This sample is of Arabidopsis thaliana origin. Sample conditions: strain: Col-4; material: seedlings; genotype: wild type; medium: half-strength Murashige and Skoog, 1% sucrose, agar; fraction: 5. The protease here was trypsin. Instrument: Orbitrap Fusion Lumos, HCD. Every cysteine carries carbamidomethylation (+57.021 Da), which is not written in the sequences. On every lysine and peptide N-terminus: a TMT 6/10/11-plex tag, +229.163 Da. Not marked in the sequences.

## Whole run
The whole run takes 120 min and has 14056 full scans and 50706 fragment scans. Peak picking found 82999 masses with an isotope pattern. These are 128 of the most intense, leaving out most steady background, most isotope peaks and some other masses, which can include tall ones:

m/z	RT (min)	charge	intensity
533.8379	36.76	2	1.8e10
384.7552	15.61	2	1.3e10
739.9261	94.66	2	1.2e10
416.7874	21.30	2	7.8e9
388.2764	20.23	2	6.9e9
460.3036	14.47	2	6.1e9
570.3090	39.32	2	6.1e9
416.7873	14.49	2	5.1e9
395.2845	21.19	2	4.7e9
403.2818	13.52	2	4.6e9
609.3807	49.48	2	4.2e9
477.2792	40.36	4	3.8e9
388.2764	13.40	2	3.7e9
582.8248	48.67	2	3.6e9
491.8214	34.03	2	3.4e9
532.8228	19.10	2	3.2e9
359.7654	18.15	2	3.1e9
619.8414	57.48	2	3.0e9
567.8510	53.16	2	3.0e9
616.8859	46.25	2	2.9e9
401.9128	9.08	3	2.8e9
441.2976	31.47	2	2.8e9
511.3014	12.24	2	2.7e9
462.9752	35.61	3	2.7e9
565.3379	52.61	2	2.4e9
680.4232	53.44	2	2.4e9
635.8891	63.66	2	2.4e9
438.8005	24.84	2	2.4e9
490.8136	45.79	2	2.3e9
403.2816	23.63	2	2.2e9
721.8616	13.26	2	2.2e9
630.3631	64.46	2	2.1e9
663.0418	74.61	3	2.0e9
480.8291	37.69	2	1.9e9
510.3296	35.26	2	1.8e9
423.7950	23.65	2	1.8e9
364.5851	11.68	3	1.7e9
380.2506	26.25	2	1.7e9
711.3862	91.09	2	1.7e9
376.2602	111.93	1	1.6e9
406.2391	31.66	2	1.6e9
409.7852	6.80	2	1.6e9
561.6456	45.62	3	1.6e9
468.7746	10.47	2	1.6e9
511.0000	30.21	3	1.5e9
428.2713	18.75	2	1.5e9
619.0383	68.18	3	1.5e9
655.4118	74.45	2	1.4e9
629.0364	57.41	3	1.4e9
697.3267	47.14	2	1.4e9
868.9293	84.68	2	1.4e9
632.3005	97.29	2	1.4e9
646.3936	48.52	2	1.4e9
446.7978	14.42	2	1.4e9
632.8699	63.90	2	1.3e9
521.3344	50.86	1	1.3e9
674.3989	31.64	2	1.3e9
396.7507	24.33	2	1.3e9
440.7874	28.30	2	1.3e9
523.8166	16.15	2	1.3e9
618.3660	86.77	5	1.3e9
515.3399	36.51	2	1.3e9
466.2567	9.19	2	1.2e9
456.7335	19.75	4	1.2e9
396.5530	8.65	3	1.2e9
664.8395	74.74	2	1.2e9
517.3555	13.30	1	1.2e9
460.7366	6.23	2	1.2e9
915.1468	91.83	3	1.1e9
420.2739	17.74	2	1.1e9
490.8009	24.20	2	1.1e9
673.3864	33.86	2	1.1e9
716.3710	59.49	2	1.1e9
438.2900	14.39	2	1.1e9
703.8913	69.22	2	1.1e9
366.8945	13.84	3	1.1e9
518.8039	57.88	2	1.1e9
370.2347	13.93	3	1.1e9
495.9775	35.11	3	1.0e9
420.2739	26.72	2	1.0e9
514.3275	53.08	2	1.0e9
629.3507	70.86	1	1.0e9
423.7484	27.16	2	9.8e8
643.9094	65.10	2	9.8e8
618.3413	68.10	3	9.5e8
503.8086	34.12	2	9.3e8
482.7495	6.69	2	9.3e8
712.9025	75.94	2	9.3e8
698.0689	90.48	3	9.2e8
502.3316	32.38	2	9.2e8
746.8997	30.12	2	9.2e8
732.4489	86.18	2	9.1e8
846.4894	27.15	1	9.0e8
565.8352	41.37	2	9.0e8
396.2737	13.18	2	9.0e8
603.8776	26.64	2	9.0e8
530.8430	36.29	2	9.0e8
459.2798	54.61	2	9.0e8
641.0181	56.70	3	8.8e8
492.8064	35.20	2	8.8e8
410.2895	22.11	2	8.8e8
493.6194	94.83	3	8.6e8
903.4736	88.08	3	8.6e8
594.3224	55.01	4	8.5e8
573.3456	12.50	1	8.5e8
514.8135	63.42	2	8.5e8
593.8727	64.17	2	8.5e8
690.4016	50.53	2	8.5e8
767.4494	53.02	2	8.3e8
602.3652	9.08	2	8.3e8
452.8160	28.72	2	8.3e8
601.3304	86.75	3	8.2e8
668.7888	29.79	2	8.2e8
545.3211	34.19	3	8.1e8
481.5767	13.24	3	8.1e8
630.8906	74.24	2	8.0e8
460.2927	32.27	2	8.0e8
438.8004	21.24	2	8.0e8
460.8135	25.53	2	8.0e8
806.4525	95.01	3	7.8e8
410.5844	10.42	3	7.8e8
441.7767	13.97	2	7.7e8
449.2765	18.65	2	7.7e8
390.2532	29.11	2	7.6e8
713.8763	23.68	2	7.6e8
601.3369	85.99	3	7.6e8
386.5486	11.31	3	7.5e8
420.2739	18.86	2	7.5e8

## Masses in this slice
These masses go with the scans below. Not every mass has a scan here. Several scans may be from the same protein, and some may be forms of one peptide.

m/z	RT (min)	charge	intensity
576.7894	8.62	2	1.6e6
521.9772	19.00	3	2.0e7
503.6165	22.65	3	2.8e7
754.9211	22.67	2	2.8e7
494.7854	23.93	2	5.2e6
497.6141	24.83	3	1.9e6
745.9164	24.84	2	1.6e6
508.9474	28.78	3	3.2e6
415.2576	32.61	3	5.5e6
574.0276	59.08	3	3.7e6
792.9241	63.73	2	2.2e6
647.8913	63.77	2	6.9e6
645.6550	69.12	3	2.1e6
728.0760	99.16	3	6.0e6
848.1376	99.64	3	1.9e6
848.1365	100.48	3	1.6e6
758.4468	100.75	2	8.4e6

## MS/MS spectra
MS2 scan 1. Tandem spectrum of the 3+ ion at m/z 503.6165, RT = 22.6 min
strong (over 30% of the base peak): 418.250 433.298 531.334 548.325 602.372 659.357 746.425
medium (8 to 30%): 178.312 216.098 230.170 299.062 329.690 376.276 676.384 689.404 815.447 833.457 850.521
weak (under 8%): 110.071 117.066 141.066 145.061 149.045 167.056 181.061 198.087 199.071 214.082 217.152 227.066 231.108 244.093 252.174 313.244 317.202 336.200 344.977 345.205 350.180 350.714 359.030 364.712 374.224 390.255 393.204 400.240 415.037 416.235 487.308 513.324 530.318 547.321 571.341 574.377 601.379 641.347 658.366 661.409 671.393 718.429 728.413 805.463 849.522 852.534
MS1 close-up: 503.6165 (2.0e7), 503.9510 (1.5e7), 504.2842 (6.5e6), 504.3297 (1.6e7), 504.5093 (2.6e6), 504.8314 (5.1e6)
Annotation:
m/z 117.066: int. SG-CO
m/z 145.061: int. SG
m/z 198.087: int. SQ-H2O
m/z 216.098: int. SQ
m/z 217.152: y2^2
m/z 230.170: cleaved tag
m/z 244.093: int. QD
m/z 317.202: b1
m/z 329.690: y4-H2O^2
m/z 376.276: y1
m/z 390.255: a2
m/z 400.240: b2-H2O
m/z 418.250: b2
m/z 433.298: y2
m/z 513.324: b3-H2O
m/z 530.318: y3-H2O
m/z 531.334: b3
m/z 548.325: y3
m/z 574.377: a4
m/z 602.372: b4
m/z 658.366: y4-H2O
m/z 659.357: y4-NH3
m/z 661.409: a5
m/z 671.393: b5-H2O
m/z 676.384: y4
m/z 689.404: b5
m/z 718.429: a6
m/z 728.413: b6-H2O
m/z 746.425: b6
m/z 805.463: a7
m/z 815.447: b7-H2O
m/z 833.457: b7
Leading candidate: STIASGSQDGK
Chance of being right: 0.99
Lower-ranked matches: -
From: Protein transport protein SEC13 homolog B (SEC13B, O64740)

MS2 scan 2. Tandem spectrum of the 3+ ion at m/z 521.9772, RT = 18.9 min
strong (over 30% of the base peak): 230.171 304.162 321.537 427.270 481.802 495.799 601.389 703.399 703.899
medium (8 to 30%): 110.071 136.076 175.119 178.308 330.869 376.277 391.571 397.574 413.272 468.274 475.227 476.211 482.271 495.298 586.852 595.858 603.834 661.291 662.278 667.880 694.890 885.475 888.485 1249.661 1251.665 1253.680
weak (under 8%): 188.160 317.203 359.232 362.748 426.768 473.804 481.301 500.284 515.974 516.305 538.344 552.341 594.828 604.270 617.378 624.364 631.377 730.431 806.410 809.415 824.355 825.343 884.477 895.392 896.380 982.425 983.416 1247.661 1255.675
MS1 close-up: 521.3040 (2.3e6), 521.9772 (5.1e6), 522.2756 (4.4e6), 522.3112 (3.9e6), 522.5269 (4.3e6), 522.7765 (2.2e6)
Annotation:
m/z 230.171: cleaved tag
m/z 317.203: b1
m/z 376.277: y1
m/z 482.271: b4^2
m/z 515.974: p-H2O^3
m/z 516.305: p-NH3^3
m/z 594.828: b6^2
m/z 601.389: y3
m/z 624.364: y6^2
m/z 730.431: y4
Leading candidate: SCKEPQK
Chance of being right: 0.90
Lower-ranked matches: -
From: hypothetical protein (AT9943_LOCUS11870, A0A7G2ES73)
Looks chimeric with: HKEHISAYGEGNER (4+, m/z 522.03): y1 175.119, y2 304.162, y4 475.227, y5 604.270, y6 661.291, y7 824.355, y8 895.392, y9 982.425

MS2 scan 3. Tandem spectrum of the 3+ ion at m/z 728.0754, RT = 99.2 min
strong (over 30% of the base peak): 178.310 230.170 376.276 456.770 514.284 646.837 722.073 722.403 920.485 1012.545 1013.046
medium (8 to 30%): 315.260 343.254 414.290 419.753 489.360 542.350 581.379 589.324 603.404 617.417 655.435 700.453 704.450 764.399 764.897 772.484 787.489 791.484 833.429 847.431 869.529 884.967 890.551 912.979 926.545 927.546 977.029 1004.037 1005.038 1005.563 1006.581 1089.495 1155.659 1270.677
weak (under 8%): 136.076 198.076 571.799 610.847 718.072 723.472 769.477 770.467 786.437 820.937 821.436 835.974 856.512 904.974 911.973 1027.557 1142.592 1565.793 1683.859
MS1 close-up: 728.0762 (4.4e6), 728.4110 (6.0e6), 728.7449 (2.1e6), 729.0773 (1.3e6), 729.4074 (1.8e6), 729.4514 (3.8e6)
Annotation:
m/z 230.170: cleaved tag
m/z 315.260: a1
m/z 343.254: b1
m/z 376.276: y1
m/z 414.290: b2
m/z 489.360: y2
m/z 514.284: y7^2
m/z 542.350: b3
m/z 571.799: y8^2
m/z 617.417: y3
m/z 655.435: b4
m/z 704.450: y4
m/z 722.073: p-H2O^3
m/z 722.403: p-NH3^3
m/z 764.399: y12^2
m/z 764.897: y12^2 M+1
m/z 769.477: b5
m/z 791.484: y5
m/z 820.937: y13^2
m/z 821.436: y13^2 M+1
m/z 856.512: b6
m/z 884.967: y14^2
m/z 890.551: y6
m/z 911.973: y15-NH3^2
m/z 920.485: y15^2
m/z 927.546: b7
m/z 1027.557: y7
m/z 1142.592: y8
m/z 1155.659: b9
m/z 1565.793: b13
Leading candidate: IAQLNSAIDDVSSQLK plus a sodium ion in place of a proton (+21.982 Da), site not determined
Chance of being right: 0.90
Lower-ranked matches: -
From: hypothetical protein (AT9943_LOCUS3095, A0A7G2DYR0)

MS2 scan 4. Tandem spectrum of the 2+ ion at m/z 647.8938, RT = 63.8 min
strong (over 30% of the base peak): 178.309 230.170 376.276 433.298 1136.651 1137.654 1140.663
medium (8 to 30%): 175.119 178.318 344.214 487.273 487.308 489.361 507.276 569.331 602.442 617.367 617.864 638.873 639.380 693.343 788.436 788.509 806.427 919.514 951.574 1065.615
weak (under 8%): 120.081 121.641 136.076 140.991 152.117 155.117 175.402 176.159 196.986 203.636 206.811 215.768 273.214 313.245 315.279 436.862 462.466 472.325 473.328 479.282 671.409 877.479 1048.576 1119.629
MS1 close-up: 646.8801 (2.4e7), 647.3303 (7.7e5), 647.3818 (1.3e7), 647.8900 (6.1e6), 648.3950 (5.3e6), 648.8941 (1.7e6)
Annotation:
m/z 136.076: Y immonium
m/z 230.170: cleaved tag
m/z 344.214: b1
m/z 376.276: y1
m/z 479.282: a2
m/z 489.361: y2
m/z 507.276: b2
m/z 602.442: y3
m/z 639.380: p-NH3^2
m/z 693.343: b4
m/z 788.509: y5
m/z 806.427: b5
m/z 919.514: b6
m/z 951.574: y6
Leading candidate: NYGELLK
Chance of being right: 0.95
Lower-ranked matches: -
From: Uncharacterized protein (At4g33110, A0A654FV30)

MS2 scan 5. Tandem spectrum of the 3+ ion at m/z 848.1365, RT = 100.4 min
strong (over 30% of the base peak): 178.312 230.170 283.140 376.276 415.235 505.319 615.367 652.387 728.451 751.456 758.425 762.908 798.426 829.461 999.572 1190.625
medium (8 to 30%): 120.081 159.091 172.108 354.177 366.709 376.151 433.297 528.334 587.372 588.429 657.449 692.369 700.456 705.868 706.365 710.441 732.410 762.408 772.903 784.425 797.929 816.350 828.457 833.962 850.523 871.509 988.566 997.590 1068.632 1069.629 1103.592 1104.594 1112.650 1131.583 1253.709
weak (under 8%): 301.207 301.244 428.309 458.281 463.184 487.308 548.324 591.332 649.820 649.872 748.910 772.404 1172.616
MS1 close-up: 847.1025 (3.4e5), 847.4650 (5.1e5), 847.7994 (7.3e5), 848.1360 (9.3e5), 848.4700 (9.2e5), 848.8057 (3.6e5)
Annotation:
m/z 159.091: W immonium
m/z 230.170: cleaved tag
m/z 301.244: a1
m/z 366.709: y5^2
m/z 376.276: y1
m/z 415.235: y6^2
m/z 428.309: b2
m/z 433.297: y2
m/z 548.324: y3
m/z 732.410: y5
m/z 758.425: b5
m/z 829.461: y6
m/z 871.509: b6
m/z 999.572: b7
m/z 1112.650: b8
m/z 1131.583: y9
Leading candidate: VVSQDLQLWLSNTPPSDGK
Chance of being right: 0.99
Lower-ranked matches: -
From: hypothetical protein (AT9943_LOCUS11870, A0A7G2ES73)

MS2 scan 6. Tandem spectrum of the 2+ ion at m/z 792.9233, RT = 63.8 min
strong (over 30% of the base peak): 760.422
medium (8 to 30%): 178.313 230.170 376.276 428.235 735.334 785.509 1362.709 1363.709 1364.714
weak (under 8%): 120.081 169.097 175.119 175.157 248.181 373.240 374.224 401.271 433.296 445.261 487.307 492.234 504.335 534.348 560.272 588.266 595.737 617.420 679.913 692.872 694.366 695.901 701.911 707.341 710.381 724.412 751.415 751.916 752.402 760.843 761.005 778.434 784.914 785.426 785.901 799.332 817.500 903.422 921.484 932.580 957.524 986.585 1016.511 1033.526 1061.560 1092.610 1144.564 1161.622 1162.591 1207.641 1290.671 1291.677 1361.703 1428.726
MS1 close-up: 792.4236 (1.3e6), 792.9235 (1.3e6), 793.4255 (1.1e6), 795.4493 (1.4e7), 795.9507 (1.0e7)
Annotation:
m/z 120.081: F immonium
m/z 230.170: cleaved tag
m/z 376.276: y1
m/z 428.235: b2-CH4SO
m/z 487.307: y2-NH3
m/z 492.234: b2
m/z 504.335: y2
m/z 588.266: b3-CH4SO
m/z 617.420: y3
m/z 735.334: b4-CH4SO
m/z 760.422: p-CH4SO^2
m/z 785.509: y5
m/z 799.332: b4
m/z 903.422: b6-CH4SO
m/z 932.580: y6
m/z 1016.511: b7-CH4SO
m/z 1092.610: y7
m/z 1144.564: b8-CH4SO
m/z 1207.641: y8
Leading candidate: M[+15.9949]DCFPALQK via the M+1 peak
Chance of being right: 0.99
Lower-ranked matches: -
From: Protein transport protein SEC13 homolog B (SEC13B, O64740)

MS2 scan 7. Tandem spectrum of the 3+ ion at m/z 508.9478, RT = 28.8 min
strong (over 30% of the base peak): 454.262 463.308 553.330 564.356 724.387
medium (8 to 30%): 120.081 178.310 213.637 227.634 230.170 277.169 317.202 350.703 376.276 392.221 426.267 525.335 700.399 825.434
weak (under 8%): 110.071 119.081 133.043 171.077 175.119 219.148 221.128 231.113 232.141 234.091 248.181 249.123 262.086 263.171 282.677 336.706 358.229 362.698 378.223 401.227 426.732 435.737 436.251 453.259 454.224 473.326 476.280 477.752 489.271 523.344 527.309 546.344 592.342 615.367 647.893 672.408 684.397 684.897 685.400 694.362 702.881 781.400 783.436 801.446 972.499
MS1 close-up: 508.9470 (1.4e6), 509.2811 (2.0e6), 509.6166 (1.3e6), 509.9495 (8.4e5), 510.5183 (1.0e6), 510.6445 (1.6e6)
Annotation:
m/z 110.071: H immonium
m/z 120.081: F immonium
m/z 133.043: C(cam) immonium
m/z 221.128: int. FT-CO
m/z 227.634: b2^2
m/z 230.170: cleaved tag
m/z 231.113: int. FT-H2O
m/z 234.091: int. TC-CO
m/z 249.123: int. FT
m/z 262.086: int. TC
m/z 277.169: b3^2
m/z 317.202: b1
m/z 350.703: b4^2
m/z 362.698: y4^2
m/z 376.276: y1
m/z 392.221: b5-H2O^2
m/z 401.227: b5^2
m/z 426.267: a2
m/z 436.251: b2-H2O
m/z 454.262: b2
m/z 463.308: y2
m/z 477.752: y6-H2O^2
m/z 525.335: a3
m/z 546.344: y3-H2O
m/z 553.330: b3
m/z 564.356: y3
m/z 672.408: a4
m/z 700.399: b4
m/z 724.387: y4
m/z 783.436: b5-H2O
m/z 801.446: b5
m/z 825.434: y5
m/z 972.499: y6
Leading candidate: SHVFTCTSK
Chance of being right: 0.99
Lower-ranked matches: -
From: WD-40 repeat-containing protein MSI5 (MSI5, Q9SU78)

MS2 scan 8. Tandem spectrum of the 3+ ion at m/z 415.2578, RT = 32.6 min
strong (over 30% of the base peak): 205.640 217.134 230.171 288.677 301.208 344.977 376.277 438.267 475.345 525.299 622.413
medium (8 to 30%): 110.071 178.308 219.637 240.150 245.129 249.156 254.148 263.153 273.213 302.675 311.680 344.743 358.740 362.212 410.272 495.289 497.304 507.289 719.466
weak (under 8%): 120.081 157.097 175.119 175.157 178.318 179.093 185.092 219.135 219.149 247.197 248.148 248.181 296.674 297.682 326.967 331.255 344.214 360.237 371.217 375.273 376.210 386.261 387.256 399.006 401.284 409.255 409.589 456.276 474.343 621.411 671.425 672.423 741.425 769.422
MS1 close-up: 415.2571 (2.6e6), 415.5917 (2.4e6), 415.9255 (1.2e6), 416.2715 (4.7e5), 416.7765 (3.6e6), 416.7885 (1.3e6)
Annotation:
m/z 110.071: H immonium
m/z 120.081: F immonium
m/z 157.097: int. SP-CO
m/z 185.092: int. SP
m/z 217.134: int. PF-CO
m/z 219.637: b2^2
m/z 230.171: cleaved tag
m/z 245.129: int. PF
m/z 254.148: b3-H2O^2
m/z 263.153: b3^2
m/z 273.213: a1
m/z 301.208: b1
m/z 302.675: b4-H2O^2
m/z 311.680: b4^2
m/z 360.237: y4^2
m/z 376.210: b5-H2O^2
m/z 376.277: y1
m/z 409.255: p-H2O^3
m/z 409.589: p-H2O^3 M+1
m/z 410.272: a2
m/z 438.267: b2
m/z 475.345: y2
m/z 497.304: a3
m/z 507.289: b3-H2O
m/z 525.299: b3
m/z 622.413: y3
m/z 719.466: y4
m/z 741.425: a5
m/z 769.422: b5
Leading candidate: AHSPFVK
Chance of being right: 0.99
Lower-ranked matches: -
From: WD-40 repeat-containing protein MSI5 (MSI5, Q9SU78)

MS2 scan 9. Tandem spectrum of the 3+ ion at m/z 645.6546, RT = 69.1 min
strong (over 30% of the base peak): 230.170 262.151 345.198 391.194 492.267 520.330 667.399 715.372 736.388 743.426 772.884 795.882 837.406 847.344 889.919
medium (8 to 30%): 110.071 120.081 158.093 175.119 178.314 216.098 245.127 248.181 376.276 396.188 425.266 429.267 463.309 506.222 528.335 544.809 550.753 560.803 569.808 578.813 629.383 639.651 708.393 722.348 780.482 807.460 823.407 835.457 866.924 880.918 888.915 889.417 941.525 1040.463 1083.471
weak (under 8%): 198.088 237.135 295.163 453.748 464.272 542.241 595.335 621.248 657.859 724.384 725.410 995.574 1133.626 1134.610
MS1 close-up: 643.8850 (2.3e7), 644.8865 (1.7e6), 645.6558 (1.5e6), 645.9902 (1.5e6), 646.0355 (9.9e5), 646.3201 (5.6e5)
Annotation:
m/z 120.081: F immonium
m/z 158.093: y1-NH3
m/z 175.119: y1
m/z 230.170: cleaved tag
m/z 245.127: y2-NH3
m/z 262.151: y2
m/z 345.198: b1
m/z 391.194: y3
m/z 464.272: a2
m/z 492.267: b2
m/z 506.222: y4
m/z 542.241: y9-NH3^2
m/z 544.809: b7^2
m/z 550.753: y9^2
m/z 621.248: y5
m/z 639.651: p-H2O^3
m/z 657.859: b9^2
m/z 708.393: a4
m/z 715.372: b10^2
m/z 722.348: y12^2
m/z 736.388: b4
m/z 772.884: b11^2
m/z 795.882: y13^2
m/z 807.460: a5
m/z 835.457: b5
m/z 837.406: b12^2
m/z 847.344: y7
m/z 880.918: b13^2
m/z 1083.471: y9-NH3
Leading candidate: DFPFVPRPEDDESR
Chance of being right: 0.99
Lower-ranked matches: -
From: Flavin-containing monooxygenase FMO GS-OX5 (FMOGS-OX5, A8MRX0)

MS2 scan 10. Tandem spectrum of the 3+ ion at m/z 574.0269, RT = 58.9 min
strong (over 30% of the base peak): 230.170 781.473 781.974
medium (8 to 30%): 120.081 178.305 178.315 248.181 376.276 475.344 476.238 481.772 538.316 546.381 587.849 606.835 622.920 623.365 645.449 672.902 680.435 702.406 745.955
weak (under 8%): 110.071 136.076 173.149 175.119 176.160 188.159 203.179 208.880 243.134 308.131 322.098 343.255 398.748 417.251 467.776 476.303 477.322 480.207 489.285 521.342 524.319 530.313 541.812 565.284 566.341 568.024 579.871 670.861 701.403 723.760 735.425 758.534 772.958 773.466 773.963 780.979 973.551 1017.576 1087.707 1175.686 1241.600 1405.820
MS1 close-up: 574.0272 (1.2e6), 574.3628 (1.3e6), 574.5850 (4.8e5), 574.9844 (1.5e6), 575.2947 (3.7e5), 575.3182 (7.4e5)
Annotation:
m/z 230.170: cleaved tag
m/z 376.276: y1
m/z 417.251: b3^2
m/z 475.344: y2
m/z 476.238: b2
m/z 481.772: b4^2
m/z 538.316: b5^2
m/z 546.381: y3
m/z 568.024: p-H2O^3
m/z 587.849: b6^2
m/z 622.920: y7^2
m/z 623.365: b7^2
m/z 645.449: y4
m/z 672.902: b8^2
m/z 680.435: y8^2
m/z 758.534: y5
Leading candidate: MDKEIVAVK
Chance of being right: 0.99
Lower-ranked matches: -
From: Uncharacterized protein (At4g33110, A0A654FV30)

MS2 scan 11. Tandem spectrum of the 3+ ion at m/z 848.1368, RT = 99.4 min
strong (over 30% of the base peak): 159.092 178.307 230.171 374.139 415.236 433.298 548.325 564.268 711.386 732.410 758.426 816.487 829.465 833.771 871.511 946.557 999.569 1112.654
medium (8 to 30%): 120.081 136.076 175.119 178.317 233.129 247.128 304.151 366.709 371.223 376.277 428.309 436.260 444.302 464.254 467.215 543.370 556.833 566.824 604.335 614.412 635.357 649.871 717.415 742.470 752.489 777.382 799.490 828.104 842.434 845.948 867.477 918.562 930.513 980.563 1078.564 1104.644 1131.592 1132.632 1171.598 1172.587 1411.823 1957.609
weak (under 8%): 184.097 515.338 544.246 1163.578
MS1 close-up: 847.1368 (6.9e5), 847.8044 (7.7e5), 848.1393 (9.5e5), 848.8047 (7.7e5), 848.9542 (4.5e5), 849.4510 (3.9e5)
The same precursor as scan 5. Shared peaks include scan 5's y1, y2, y3, y5, y5^2, y6, y6^2 and y9.
Annotation:
m/z 159.092: W immonium
m/z 230.171: cleaved tag
m/z 366.709: y5^2
m/z 376.277: y1
m/z 415.236: y6^2
m/z 428.309: b2
m/z 433.298: y2
m/z 515.338: b3
m/z 548.325: y3
m/z 635.357: y4
m/z 732.410: y5
m/z 758.426: b5
m/z 829.465: y6
m/z 871.511: b6
m/z 930.513: y7
m/z 999.569: b7
m/z 1112.654: b8
m/z 1131.592: y9
m/z 1411.823: b10
Leading candidate: VVSQDLQLWLSNTPPSDGK
Chance of being right: 0.99
Lower-ranked matches: -
From: hypothetical protein (AT9943_LOCUS11870, A0A7G2ES73)

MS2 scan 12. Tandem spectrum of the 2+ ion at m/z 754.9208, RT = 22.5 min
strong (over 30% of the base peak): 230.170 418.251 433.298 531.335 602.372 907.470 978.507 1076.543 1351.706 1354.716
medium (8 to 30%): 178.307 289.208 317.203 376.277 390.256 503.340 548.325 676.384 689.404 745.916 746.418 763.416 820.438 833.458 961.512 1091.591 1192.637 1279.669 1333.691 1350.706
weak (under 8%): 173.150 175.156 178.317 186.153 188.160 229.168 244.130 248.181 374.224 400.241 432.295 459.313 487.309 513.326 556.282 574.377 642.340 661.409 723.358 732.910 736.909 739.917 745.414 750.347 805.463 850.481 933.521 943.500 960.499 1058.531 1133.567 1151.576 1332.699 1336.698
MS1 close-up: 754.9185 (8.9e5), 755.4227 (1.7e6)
The same neutral mass as scan 1, at another charge and at about the same time. Recurring here: scan 1's b3, b4, b5, b7, y1, y2, y3 and y4.
Annotation:
m/z 230.170: cleaved tag
m/z 289.208: a1
m/z 317.203: b1
m/z 376.277: y1
m/z 390.256: a2
m/z 400.241: b2-H2O
m/z 418.251: b2
m/z 433.298: y2
m/z 503.340: a3
m/z 513.326: b3-H2O
m/z 531.335: b3
m/z 548.325: y3
m/z 574.377: a4
m/z 602.372: b4
m/z 661.409: a5
m/z 676.384: y4
m/z 689.404: b5
m/z 745.916: p-H2O^2
m/z 746.418: p-H2O^2 M+1
m/z 763.416: y5
m/z 805.463: a7
m/z 820.438: y6
m/z 833.458: b7
m/z 907.470: y7
m/z 933.521: a8
m/z 943.500: b8-H2O
m/z 960.499: y8-H2O
m/z 961.512: b8
m/z 978.507: y8
m/z 1058.531: b9-H2O
m/z 1076.543: b9
m/z 1091.591: y9
m/z 1133.567: b10
m/z 1192.637: y10
Leading candidate: STIASGSQDGK
Chance of being right: 0.99
Lower-ranked matches: -
From: Protein transport protein SEC13 homolog B (SEC13B, O64740)

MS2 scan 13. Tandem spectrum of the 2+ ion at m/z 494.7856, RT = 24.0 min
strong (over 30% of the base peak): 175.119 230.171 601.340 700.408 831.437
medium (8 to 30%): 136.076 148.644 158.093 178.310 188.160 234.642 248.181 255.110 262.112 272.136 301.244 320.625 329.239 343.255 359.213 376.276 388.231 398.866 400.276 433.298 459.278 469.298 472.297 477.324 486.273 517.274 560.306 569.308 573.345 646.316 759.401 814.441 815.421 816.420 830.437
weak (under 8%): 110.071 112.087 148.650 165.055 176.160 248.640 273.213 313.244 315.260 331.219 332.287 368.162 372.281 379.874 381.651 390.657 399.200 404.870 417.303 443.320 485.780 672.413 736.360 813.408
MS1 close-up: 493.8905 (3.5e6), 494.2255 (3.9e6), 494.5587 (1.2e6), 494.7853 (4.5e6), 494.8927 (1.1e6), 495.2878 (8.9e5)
Annotation:
m/z 112.087: R-NH3 immonium
m/z 158.093: y1-NH3
m/z 175.119: y1
m/z 230.171: cleaved tag
m/z 315.260: a1
m/z 343.255: b1
m/z 388.231: y4
m/z 472.297: b2
m/z 485.780: p-H2O^2
m/z 486.273: p-NH3^2
m/z 517.274: y5
m/z 573.345: a3
m/z 601.340: b3
m/z 646.316: y6
Leading candidate: LEEAAAR
Chance of being right: 0.80
Lower-ranked matches: -
From: Translation initiation factor IF-2, mitochondrial (At4g11160, Q67ZW2), if the peptide is right

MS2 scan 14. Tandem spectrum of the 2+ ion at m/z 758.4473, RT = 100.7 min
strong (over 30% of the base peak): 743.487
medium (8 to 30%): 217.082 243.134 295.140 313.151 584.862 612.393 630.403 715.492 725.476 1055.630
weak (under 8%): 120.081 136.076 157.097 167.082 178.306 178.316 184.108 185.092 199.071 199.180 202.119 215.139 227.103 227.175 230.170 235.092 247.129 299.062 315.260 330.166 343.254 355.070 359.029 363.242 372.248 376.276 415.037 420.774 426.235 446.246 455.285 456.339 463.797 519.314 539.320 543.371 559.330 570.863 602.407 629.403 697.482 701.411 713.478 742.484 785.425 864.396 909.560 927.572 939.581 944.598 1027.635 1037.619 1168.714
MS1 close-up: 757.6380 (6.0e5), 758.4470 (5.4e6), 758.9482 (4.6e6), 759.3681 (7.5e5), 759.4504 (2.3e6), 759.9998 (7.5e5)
Annotation:
m/z 157.097: int. PS-CO
m/z 167.082: int. PS-H2O
m/z 185.092: int. PS
m/z 199.180: int. LL-CO
m/z 215.139: int. LE-CO
m/z 217.082: y2-H2O
m/z 227.175: int. LL
m/z 230.170: cleaved tag
m/z 235.092: y2
m/z 243.134: int. LE
m/z 295.140: int. PSQ-H2O
m/z 313.151: int. PSQ
m/z 315.260: a1
m/z 330.166: y3-H2O
m/z 343.254: b1
m/z 426.235: int. LPSQ
m/z 456.339: b2
m/z 539.320: int. PSQLL
m/z 543.371: b3
m/z 602.407: a4
m/z 612.393: b4-H2O
m/z 630.403: b4
m/z 715.492: a5
m/z 725.476: b5-H2O
m/z 743.487: b5
m/z 909.560: b7-H2O
m/z 927.572: b7
m/z 1027.635: a8
m/z 1037.619: b8-H2O
m/z 1055.630: b8
m/z 1168.714: b9
Leading candidate: LISSLPSQLLES
Chance of being right: 0.99
Lower-ranked matches: -
From: Flavin-containing monooxygenase FMO GS-OX5 (FMOGS-OX5, A8MRX0)

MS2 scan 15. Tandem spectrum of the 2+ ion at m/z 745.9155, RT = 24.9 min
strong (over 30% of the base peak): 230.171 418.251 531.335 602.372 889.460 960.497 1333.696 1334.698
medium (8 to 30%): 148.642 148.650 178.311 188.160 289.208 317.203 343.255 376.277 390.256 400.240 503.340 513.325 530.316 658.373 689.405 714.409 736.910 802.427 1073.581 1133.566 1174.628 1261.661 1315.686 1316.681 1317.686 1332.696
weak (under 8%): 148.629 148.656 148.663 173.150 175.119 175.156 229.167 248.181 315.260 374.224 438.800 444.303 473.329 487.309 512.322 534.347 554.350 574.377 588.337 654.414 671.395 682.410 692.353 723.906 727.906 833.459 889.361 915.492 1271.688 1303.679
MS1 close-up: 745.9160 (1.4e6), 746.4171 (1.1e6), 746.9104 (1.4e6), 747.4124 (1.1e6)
Relative to scan 12, this peptide measures about 18.01 Da lighter. Shared peaks include that scan's b1, b2, b3, b4, b5, b7 and y1. Shifted by that mass: scan 12's y3 to 530.316, y4 to 658.373, y6 to 802.427, y7 to 889.460, y8 to 960.497.
Annotation:
m/z 230.171: cleaved tag
m/z 289.208: a1
m/z 317.203: b1
m/z 376.277: y1
m/z 390.256: a2
m/z 400.240: b2-H2O
m/z 418.251: b2
m/z 503.340: a3
m/z 513.325: b3-H2O
m/z 530.316: y3
m/z 531.335: b3
m/z 574.377: a4
m/z 602.372: b4
m/z 658.373: y4
m/z 671.395: b5-H2O
m/z 689.405: b5
m/z 736.910: p-H2O^2
m/z 802.427: y6
m/z 833.459: b7
m/z 889.460: y7
m/z 960.497: y8
m/z 1073.581: y9
m/z 1174.628: y10
Leading candidate: STIASGSQD[-18.0106]GK
Chance of being right: 0.85
Lower-ranked matches: -
From: Protein transport protein SEC13 homolog B (SEC13B, O64740)

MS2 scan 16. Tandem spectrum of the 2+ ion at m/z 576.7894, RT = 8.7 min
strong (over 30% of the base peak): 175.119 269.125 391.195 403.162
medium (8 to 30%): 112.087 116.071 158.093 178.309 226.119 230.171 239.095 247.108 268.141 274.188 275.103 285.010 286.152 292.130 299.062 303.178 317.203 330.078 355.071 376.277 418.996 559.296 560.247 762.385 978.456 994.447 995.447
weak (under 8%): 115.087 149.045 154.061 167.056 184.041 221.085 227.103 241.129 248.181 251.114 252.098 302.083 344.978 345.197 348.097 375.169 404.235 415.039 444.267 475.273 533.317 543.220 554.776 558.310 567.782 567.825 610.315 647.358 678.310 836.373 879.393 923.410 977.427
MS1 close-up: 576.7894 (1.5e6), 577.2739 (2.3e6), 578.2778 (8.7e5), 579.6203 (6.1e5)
Annotation:
m/z 112.087: R-NH3 immonium
m/z 158.093: y1-NH3
m/z 175.119: y1
m/z 230.171: cleaved tag
m/z 317.203: b1
m/z 391.195: y3
m/z 404.235: b2
m/z 475.273: b3
m/z 558.310: b4-H2O
m/z 567.782: p-H2O^2
m/z 647.358: b5
m/z 678.310: y6
m/z 762.385: b6
m/z 836.373: y8
m/z 978.456: b8
Leading candidate: SSATADTDR
Chance of being right: 0.98
Lower-ranked matches: -
From: hypothetical protein (AT9943_LOCUS11870, A0A7G2ES73)

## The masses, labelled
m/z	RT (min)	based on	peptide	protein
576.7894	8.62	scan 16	SSATADTDR	hypothetical protein (A0A7G2ES73)
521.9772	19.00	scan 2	SCKEPQK	hypothetical protein (A0A7G2ES73)
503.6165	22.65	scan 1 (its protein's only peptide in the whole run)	STIASGSQDGK	SEC13B (rests on one peptide)
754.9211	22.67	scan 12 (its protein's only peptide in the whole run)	STIASGSQDGK	SEC13B (rests on one peptide)
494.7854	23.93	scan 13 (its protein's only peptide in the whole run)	LEEAAAR (uncertain)	Translation initiation factor IF-2, mitochondrial (Q67ZW2), if the peptide is right (rests on one peptide)
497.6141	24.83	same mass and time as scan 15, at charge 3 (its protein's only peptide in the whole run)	STIASGSQD[-18.0106]GK	SEC13B (rests on one peptide)
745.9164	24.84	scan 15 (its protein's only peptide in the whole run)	STIASGSQD[-18.0106]GK	SEC13B (rests on one peptide)
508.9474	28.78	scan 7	SHVFTCTSK	MSI5
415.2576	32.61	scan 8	AHSPFVK	MSI5
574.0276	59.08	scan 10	MDKEIVAVK	Uncharacterized protein (A0A654FV30)
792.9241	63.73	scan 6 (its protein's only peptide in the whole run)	M[+15.9949]DCFPALQK via the M+1 peak	SEC13B (rests on one peptide)
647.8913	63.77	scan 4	NYGELLK	Uncharacterized protein (A0A654FV30)
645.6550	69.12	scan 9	DFPFVPRPEDDESR	FMOGS-OX5
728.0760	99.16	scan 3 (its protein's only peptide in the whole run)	IAQLNSAIDDVSSQLK and a sodium ion in place of a proton (+21.982 Da), position not fixed by the fragments	hypothetical protein (A0A7G2DYR0) (rests on one peptide)
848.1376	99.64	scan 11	VVSQDLQLWLSNTPPSDGK	hypothetical protein (A0A7G2ES73)
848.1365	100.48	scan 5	VVSQDLQLWLSNTPPSDGK	hypothetical protein (A0A7G2ES73)
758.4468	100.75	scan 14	LISSLPSQLLES	FMOGS-OX5

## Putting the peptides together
- Scans 1, 6, 12 and 15: 2 peptides of Protein transport protein SEC13 homolog B (SEC13B, O64740). These scans cover residues 200-208 and 227-237 of its 302 residues.
- Scans 2, 5, 11 and 16: 3 peptides of hypothetical protein (AT9943_LOCUS11870, A0A7G2ES73). These scans cover residues 56-64, 140-146 and 334-352 of its 712 residues.
- Scans 4 and 10: 2 peptides of Uncharacterized protein (At4g33110, A0A654FV30). These scans cover residues 211-217 and 299-307 of its 355 residues.
- Scans 7 and 8: 2 peptides of WD-40 repeat-containing protein MSI5 (MSI5, Q9SU78). These scans cover residues 130-136 and 478-486 of its 487 residues.
- Scans 9 and 14: 2 peptides of Flavin-containing monooxygenase FMO GS-OX5 (FMOGS-OX5, A8MRX0). These scans cover residues 90-103 and 448-459 of its 459 residues.